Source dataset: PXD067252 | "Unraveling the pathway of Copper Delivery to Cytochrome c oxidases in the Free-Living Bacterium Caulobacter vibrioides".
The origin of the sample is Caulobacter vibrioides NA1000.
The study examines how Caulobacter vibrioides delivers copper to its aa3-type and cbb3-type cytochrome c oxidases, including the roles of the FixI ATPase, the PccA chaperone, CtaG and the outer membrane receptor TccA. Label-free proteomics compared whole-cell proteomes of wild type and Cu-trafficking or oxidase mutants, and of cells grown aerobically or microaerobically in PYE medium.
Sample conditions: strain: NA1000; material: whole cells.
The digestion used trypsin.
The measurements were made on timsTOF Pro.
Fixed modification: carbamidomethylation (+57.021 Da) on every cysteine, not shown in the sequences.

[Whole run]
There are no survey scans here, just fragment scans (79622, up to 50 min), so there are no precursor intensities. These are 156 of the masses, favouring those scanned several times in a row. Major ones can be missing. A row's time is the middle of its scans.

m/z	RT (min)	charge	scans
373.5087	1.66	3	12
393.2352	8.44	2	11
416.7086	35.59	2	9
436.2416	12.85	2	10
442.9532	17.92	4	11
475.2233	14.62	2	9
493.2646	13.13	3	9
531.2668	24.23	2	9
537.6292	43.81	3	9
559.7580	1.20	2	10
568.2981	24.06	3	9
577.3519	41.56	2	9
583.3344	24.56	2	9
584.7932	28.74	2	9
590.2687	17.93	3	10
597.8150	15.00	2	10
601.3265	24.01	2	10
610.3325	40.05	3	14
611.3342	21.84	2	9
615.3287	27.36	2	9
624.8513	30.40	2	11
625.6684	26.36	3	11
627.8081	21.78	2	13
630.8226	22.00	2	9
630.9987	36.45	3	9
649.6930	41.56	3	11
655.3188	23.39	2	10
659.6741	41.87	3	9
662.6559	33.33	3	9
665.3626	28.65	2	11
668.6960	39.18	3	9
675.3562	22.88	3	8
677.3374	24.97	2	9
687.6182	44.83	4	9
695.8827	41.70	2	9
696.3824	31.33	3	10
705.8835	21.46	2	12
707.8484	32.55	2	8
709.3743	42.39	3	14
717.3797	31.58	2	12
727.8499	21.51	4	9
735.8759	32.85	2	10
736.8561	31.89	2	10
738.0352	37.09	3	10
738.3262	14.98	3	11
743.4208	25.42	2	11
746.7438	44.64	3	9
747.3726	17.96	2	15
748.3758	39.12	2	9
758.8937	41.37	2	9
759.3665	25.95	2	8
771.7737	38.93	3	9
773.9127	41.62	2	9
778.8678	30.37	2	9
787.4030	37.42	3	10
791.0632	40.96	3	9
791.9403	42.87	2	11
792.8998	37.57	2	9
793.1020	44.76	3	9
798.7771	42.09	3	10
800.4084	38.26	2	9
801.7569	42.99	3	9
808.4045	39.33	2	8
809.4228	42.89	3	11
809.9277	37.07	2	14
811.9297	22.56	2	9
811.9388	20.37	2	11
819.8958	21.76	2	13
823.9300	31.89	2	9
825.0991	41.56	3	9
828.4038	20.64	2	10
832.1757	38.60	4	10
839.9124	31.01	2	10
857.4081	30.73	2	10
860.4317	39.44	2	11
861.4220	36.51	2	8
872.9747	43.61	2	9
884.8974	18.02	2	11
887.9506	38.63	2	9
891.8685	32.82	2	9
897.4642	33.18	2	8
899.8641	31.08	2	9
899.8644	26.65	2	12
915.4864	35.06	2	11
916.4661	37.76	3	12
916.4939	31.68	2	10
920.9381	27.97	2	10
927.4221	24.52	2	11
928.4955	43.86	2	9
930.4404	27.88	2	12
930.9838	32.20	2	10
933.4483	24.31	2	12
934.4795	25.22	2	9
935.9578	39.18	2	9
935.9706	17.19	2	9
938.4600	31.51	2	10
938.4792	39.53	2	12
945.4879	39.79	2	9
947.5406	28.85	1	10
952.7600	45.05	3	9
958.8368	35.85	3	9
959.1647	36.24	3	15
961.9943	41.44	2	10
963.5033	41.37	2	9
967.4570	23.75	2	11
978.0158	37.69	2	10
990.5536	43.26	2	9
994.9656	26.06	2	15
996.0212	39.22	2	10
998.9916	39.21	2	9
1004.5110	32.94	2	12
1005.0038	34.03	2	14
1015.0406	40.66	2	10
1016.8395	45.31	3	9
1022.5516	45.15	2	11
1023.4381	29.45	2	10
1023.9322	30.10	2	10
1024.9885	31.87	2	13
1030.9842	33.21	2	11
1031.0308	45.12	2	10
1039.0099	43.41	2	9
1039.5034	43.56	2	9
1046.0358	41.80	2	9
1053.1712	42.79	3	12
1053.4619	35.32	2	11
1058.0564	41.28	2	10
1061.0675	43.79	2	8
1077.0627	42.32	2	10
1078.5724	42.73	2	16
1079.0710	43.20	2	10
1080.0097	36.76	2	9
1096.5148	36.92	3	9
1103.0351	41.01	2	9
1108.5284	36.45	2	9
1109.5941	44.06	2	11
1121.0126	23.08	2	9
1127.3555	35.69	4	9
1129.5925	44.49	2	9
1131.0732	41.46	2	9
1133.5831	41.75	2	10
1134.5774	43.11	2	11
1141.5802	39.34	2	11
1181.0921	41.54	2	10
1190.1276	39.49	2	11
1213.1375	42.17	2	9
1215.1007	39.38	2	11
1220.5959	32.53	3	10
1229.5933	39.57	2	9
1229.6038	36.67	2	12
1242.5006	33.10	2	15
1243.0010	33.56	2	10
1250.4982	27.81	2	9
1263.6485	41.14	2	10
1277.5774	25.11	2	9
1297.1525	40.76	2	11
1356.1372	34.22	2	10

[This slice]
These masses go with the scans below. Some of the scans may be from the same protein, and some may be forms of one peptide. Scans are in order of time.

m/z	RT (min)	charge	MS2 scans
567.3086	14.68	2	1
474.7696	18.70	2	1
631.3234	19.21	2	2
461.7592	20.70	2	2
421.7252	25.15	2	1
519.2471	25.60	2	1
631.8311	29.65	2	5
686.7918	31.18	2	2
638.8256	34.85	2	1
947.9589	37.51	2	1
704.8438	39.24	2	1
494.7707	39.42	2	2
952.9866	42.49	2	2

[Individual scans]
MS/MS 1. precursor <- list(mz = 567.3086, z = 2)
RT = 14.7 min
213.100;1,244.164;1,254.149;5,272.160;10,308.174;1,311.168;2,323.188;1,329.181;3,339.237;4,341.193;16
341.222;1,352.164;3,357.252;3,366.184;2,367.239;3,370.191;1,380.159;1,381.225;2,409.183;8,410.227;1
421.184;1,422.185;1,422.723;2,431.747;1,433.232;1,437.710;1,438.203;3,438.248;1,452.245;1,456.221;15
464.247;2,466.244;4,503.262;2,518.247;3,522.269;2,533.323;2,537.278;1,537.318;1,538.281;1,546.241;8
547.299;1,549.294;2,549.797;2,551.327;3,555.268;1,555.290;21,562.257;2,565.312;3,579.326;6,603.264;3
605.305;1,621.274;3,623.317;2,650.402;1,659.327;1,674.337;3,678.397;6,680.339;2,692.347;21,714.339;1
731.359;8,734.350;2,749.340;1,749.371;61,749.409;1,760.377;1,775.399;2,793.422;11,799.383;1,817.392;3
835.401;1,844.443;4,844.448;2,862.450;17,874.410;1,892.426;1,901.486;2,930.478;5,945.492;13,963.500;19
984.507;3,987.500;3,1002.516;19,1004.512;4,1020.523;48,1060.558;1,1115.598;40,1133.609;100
Interpretation: unidentified

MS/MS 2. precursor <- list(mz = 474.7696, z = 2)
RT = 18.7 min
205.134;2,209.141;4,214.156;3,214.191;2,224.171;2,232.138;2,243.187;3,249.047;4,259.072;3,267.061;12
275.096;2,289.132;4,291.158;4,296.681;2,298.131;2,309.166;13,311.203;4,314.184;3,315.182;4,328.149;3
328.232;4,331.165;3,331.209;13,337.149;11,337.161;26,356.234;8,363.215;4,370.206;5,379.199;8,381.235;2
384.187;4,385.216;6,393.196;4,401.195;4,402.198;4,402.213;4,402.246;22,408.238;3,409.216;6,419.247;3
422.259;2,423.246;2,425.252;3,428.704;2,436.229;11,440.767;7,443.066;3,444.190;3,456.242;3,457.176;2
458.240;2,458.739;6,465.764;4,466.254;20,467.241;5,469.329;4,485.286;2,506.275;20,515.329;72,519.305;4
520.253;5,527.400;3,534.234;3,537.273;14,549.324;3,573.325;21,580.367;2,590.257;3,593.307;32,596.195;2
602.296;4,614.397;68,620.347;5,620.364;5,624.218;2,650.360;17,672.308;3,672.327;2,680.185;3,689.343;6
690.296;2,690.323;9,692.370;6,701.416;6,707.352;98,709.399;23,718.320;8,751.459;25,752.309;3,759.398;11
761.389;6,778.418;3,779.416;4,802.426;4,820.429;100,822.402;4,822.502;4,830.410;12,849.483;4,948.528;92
Interpretation: KLNSSLMR
Probability: 99%
Source protein: Endodeoxyribonuclease RusA (rusA, A0A0H3C8F8)
Peak annotations: y7 820.429, y6 707.352, parent 948.528, y5 593.307, y4 506.275, parent-NH3²⁺ 466.254, y6-NH3 690.323, b3 356.234, b7-NH3²⁺ 379.199, y6-H2O 689.343, a3 328.232, parent-H2O²⁺ 465.764, y7-H2O 802.426, LNSS internal 402.198, y2-NH3 289.132, y3-NH3 402.213, y3 419.247, b4-H2O 425.252, a2 214.191

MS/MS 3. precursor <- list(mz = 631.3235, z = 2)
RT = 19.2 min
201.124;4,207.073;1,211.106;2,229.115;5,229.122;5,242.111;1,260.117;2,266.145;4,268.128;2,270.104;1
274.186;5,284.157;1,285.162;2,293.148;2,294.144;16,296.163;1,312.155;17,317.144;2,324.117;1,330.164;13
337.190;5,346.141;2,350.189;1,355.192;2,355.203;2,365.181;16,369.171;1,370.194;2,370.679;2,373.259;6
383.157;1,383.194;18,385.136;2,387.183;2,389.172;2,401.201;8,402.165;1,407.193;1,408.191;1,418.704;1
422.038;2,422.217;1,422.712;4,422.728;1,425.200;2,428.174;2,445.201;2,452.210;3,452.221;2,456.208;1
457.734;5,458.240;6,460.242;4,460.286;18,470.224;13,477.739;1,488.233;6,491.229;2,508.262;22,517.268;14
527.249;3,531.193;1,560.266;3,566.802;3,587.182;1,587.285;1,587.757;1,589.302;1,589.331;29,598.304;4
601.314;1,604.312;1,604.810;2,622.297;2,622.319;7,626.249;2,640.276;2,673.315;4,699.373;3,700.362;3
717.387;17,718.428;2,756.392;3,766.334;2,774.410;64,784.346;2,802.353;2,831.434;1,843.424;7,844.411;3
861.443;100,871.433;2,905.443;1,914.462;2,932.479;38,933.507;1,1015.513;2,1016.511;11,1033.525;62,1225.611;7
Interpretation: EVTASGQESVVR
Probability: 99%
Source protein: DNA ligase (ligA, B8H5Y7)
Peak annotations: y8 861.443, y7 774.410, y10 1033.525, y9 932.479, y5 589.331, y10-H2O²⁺ 508.262, b4-H2O 383.194, y4 460.286, b3-H2O 312.155, y6 717.387, y10²⁺ 517.268, b3 330.164, b5-H2O 470.224, y10-NH3 1016.511, b4 401.201, y8-H2O 843.424, parent-H2O²⁺ 622.319, b5 488.233, y3 373.259, y9-H2O²⁺+i 458.240, y2 274.186, y9-H2O²⁺ 457.734, b2 229.115, a2 201.124, y8-NH3²⁺ 422.712, a5 460.242, b7 673.315, b6-H2O 527.249, y7-H2O 756.392, y8-NH3 844.411, y6-H2O 699.373, y11²⁺ 566.802, y6-NH3 700.362, TASG internal 317.144, y10-H2O 1015.513, y9-H2O 914.462, b8 802.353, b2-H2O 211.106, b8-H2O 784.346, y6-H2O²⁺ 350.189, y8-H2O²⁺ 422.217

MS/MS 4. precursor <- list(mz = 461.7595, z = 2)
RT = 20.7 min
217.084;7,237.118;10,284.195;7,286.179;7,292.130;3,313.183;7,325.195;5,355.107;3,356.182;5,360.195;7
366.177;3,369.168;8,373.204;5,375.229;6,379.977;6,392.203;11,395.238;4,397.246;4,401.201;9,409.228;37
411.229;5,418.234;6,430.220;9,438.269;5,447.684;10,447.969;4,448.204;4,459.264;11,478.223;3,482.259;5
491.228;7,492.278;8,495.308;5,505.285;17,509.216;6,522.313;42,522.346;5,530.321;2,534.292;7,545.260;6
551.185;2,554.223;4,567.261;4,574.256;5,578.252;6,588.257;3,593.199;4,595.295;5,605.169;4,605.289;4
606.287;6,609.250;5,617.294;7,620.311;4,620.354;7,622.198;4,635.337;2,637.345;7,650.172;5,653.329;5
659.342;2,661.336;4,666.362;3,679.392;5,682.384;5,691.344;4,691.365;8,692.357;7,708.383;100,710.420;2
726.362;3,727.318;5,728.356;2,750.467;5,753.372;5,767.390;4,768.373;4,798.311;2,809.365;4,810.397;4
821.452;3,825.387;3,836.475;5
Interpretation: TIADIPHR
Probability: 99%
Source protein: DNA ligase (ligA, B8H5Y7)
Peak annotations: y6 708.383, y4 522.313, y3 409.228, y4-NH3 505.285, y3-NH3 392.203, b4 401.201, b3 286.179, y5 637.345, a4 373.204, y7²⁺ 411.229, y5-NH3 620.311, y6-NH3 691.344, y7 821.452

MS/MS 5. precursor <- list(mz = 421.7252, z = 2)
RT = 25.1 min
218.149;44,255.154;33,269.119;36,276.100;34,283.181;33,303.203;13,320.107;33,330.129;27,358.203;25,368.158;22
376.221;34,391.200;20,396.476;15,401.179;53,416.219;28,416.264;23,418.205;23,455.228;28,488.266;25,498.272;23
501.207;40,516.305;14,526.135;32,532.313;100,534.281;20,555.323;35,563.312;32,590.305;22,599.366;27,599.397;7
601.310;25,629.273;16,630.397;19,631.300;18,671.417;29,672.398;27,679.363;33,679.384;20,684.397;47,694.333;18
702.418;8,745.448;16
Interpretation: YFGVSAAK
Probability: 99%
Source protein: Biosynthetic peptidoglycan transglycosylase (mtgA, B8GYX9)
Peak annotations: y6 532.313, y2 218.149, y4 376.221, y4-H2O 358.203, b3 368.158, FGVS internal 391.200, y7 679.384

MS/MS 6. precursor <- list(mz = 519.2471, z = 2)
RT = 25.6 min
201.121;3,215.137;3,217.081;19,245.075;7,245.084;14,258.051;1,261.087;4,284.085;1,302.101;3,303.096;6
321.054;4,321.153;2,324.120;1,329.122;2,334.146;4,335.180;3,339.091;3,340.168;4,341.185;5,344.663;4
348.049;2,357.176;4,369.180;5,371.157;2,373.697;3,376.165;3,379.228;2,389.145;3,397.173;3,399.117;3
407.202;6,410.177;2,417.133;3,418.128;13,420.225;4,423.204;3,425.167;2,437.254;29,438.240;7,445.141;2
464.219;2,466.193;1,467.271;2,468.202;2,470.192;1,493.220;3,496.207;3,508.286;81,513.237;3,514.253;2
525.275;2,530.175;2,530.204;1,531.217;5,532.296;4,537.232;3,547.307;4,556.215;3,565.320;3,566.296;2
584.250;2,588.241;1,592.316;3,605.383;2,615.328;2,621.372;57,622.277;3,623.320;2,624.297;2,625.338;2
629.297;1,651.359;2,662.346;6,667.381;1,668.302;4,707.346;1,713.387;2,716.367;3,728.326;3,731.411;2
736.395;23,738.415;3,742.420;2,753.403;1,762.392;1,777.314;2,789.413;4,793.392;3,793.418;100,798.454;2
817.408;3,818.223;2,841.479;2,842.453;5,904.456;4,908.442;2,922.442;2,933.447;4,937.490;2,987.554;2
Interpretation: DEGDIAYVR
Probability: 99%
Source protein: DUF1131 domain-containing protein (CCNA_00058, A0A0H3C558)
Peak annotations: y7 793.418, y4 508.286, y5 621.372, y3 437.254, y6 736.395, a2 217.081, b2 245.075, y8-H2O 904.456, GDIA internal 357.176, y3-NH3 420.225, b4 417.133, b4-H2O 399.117, b3 302.101, b3-H2O 284.085, b5 530.204

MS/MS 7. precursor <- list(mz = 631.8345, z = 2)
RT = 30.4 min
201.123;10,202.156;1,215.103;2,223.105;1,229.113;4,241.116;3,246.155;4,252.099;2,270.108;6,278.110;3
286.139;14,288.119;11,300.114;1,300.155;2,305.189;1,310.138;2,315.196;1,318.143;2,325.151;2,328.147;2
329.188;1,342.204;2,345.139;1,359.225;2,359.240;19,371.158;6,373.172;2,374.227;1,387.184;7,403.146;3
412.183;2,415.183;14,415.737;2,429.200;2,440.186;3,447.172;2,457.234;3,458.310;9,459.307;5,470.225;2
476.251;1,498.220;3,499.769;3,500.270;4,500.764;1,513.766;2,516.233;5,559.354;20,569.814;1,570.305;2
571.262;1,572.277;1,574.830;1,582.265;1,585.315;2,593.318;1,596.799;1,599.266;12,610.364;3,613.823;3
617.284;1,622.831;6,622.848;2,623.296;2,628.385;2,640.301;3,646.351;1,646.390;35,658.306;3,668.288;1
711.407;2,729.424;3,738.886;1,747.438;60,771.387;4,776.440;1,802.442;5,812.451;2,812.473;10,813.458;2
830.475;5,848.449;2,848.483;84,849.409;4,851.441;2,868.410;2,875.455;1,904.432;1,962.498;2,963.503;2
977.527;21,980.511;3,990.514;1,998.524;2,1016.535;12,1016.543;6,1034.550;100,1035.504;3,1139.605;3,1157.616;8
Interpretation: DIGETTSTVLAR
Probability: 99%
Source protein: DNA ligase (ligA, B8H5Y7)
Peak annotations: y10 1034.550, y8 848.483, y7 747.438, y6 646.390, y9 977.527, y5 559.354, y3 359.240, b4 415.183, b3 286.139, b6-H2O 599.266, y10-H2O 1016.535, GET internal 288.119, a2 201.123, y4 458.310, parent-H2O²⁺ 622.831, GET-H2O internal 270.108, y8-H2O 830.475, b5 516.233, y2 246.155, b5-H2O 498.220, y7-H2O 729.424, y6-H2O 628.385, IGE internal 300.155, y8-H2O²⁺ 415.737, b6 617.284, y7²⁺ 374.227, b9 904.432

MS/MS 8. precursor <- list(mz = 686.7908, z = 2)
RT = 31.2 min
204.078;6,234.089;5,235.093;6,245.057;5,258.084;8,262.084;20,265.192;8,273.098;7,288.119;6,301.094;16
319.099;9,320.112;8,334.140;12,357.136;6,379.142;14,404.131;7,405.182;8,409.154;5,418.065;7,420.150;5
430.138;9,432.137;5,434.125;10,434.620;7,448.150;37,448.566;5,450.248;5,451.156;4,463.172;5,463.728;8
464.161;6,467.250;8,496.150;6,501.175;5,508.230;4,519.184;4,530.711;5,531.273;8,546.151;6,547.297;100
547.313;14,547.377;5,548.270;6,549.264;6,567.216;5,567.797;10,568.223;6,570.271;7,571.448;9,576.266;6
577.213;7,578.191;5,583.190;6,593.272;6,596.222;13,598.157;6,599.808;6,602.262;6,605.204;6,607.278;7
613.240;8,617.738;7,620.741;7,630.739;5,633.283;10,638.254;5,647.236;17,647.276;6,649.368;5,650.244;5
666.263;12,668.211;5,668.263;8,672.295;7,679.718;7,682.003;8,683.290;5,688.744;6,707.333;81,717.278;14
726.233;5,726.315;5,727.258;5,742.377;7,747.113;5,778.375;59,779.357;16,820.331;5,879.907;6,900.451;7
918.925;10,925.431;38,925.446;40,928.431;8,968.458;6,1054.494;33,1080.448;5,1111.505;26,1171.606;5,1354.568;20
Interpretation: CTGEFACPFQR
Probability: 99%
Source protein: DNA ligase (ligA, B8H5Y7)
Peak annotations: y4 547.297, y5 707.333, y6 778.375, y7 925.431, b4 448.150, y8 1054.494, y9 1111.505, b2 262.084, b3-H2O 301.094, b6 666.263, GEF internal 334.140, b4-H2O 430.138, b5-H2O 577.213, TGE internal 288.119, y3 450.248, a2 234.089

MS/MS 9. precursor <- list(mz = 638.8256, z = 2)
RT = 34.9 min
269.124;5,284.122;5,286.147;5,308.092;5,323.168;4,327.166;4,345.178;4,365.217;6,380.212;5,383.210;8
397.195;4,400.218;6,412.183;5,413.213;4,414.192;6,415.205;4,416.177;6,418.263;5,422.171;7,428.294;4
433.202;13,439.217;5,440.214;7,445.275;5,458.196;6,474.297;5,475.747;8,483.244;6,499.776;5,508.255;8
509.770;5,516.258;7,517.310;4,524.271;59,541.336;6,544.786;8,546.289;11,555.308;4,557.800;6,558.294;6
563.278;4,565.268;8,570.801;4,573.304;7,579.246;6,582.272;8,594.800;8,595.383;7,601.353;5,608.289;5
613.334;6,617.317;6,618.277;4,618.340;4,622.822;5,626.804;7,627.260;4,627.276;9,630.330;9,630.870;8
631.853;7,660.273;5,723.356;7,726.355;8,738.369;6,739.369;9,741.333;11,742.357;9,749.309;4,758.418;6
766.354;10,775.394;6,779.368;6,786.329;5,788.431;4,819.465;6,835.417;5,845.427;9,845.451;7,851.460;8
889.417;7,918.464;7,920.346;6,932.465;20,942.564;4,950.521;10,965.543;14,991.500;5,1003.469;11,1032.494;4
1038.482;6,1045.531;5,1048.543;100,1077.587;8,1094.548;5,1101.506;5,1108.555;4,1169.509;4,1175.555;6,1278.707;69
Interpretation: SGSLSADLLEER
Probability: 90%
Source protein: FtsB-related septum formation initiator (ftsB, A0A0H3C891)
Peak annotations: y8 932.465, y3 433.202, y4 546.289, y7 845.427, b5-H2O 414.192, y10-H2O²⁺ 557.800, y3-NH3 416.177, y2-H2O 286.147, b7 618.277, b4-H2O 327.166, b4 345.178

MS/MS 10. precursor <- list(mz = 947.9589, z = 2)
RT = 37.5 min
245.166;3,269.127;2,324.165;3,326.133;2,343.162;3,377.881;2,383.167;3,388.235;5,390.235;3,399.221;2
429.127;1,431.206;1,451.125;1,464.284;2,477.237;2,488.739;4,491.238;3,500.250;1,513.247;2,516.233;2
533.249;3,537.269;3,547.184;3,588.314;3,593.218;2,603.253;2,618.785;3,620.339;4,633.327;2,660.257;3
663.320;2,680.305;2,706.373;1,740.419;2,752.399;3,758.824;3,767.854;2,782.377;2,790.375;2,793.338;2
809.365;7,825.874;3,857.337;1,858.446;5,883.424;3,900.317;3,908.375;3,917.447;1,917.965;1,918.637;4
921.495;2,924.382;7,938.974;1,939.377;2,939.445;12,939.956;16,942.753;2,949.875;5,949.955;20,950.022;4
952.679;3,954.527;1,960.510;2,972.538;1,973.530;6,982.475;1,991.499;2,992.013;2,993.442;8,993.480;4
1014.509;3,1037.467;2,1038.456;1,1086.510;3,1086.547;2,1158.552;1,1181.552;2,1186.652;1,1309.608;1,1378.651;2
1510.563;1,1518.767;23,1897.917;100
Interpretation: NFDRFEDLQAAAEAAAR
Probability: 99%
Source protein: DNA ligase (ligA, B8H5Y7)
Peak annotations: y14 1518.767, parent-NH3²⁺ 939.445, b7 924.382, b6 809.365, y4 388.235, y9 858.446, AAAE internal 343.162, b4 533.249, y6 588.314, b10²⁺ 618.785, b5 680.305, y11 1086.547, b8 1037.467, b12 1378.651, y5-NH3 500.250

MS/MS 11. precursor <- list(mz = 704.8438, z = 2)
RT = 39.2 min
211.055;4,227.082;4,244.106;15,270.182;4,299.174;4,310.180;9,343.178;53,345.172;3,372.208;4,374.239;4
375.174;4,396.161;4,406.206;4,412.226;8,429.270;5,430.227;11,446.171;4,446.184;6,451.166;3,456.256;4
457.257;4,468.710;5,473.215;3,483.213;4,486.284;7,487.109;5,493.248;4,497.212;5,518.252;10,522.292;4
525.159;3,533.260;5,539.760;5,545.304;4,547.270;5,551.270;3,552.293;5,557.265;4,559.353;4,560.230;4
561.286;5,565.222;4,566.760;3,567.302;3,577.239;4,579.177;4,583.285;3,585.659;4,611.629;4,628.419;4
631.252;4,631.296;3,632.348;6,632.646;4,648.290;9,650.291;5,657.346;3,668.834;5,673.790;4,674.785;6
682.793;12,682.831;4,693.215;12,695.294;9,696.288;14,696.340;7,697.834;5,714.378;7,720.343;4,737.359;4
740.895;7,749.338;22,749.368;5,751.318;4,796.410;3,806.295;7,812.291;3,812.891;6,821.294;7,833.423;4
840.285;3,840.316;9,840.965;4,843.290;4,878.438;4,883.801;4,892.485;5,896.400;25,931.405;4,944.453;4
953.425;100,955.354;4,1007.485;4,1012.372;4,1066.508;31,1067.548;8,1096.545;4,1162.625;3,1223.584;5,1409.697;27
Interpretation: WGVLGFTANQCR
Probability: 99%
Source protein: DUF1131 domain-containing protein (CCNA_00058, A0A0H3C558)
Peak annotations: y8 953.425, b3 343.178, y9 1066.508, y7 896.400, y6 749.338, b2 244.106, y5 648.290, parent-NH3²⁺ 696.340, y3-NH3 446.184, y8-NH3²⁺ 468.710, y4-NH3 560.230, y5-NH3 631.252, GVL internal 270.182, y6²⁺ 375.174, b4 456.256, y10²⁺ 583.285

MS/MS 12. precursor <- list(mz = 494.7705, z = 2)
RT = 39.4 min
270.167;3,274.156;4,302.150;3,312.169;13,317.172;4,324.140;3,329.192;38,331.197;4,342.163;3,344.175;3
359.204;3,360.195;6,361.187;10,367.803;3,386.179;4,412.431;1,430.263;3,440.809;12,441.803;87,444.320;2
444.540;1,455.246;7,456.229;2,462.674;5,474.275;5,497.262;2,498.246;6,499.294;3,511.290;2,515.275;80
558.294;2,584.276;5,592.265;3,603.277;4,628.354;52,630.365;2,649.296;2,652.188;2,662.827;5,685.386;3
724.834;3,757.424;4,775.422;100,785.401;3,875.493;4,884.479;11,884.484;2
Interpretation: NVFLWPGR
Probability: 99%
Source protein: Biosynthetic peptidoglycan transglycosylase (mtgA, B8GYX9)
Peak annotations: y6 775.422, y4 515.275, y5 628.354, y3 329.192, y3-NH3 312.169, b3 361.187, y4-NH3 498.246, b4 474.275, y4-H2O 497.262

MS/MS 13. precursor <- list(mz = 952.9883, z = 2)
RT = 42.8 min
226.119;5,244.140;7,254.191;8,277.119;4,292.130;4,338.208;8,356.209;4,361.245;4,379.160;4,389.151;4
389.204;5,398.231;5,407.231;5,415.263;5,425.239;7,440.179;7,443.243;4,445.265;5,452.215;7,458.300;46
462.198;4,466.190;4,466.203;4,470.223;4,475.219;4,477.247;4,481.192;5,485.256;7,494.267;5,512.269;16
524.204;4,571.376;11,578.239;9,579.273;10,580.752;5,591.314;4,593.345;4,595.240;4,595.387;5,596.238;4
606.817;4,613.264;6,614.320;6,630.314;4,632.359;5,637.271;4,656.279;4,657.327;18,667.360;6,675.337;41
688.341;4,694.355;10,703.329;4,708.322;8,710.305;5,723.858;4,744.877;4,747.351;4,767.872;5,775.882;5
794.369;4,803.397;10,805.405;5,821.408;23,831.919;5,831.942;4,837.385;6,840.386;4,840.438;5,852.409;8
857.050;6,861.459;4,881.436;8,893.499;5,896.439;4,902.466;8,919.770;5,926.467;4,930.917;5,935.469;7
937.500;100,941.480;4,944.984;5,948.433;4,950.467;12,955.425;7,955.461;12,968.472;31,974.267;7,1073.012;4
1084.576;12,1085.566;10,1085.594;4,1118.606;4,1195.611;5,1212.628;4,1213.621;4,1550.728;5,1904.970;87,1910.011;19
Interpretation: no reliable match

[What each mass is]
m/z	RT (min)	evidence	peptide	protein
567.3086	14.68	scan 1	unlabelled	-
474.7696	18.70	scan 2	KLNSSLMR	rusA
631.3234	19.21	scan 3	EVTASGQESVVR	ligA
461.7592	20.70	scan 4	TIADIPHR	ligA
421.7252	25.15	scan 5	YFGVSAAK	mtgA
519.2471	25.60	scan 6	DEGDIAYVR	DUF1131 domain-containing protein (A0A0H3C558)
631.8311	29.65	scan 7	DIGETTSTVLAR	ligA
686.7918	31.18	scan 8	CTGEFACPFQR	ligA
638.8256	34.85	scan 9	SGSLSADLLEER	ftsB
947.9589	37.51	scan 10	NFDRFEDLQAAAEAAAR	ligA
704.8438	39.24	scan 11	WGVLGFTANQCR	DUF1131 domain-containing protein (A0A0H3C558)
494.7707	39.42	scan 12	NVFLWPGR	mtgA
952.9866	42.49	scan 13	unlabelled	-

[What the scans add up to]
- Scans 3, 4, 7, 8 and 10: 5 peptides of DNA ligase (ligA, B8H5Y7). These scans cover residues 163-170, 432-443, 445-455 and 543-571 of its 783 residues.
- Scans 5 and 12: 2 peptides of Biosynthetic peptidoglycan transglycosylase (mtgA, B8GYX9). These scans cover residues 115-122 and 170-177 of its 229 residues.
- Scans 6 and 11: 2 peptides of DUF1131 domain-containing protein (CCNA_00058, A0A0H3C558). These scans cover residues 111-119 and 137-148 of its 210 residues.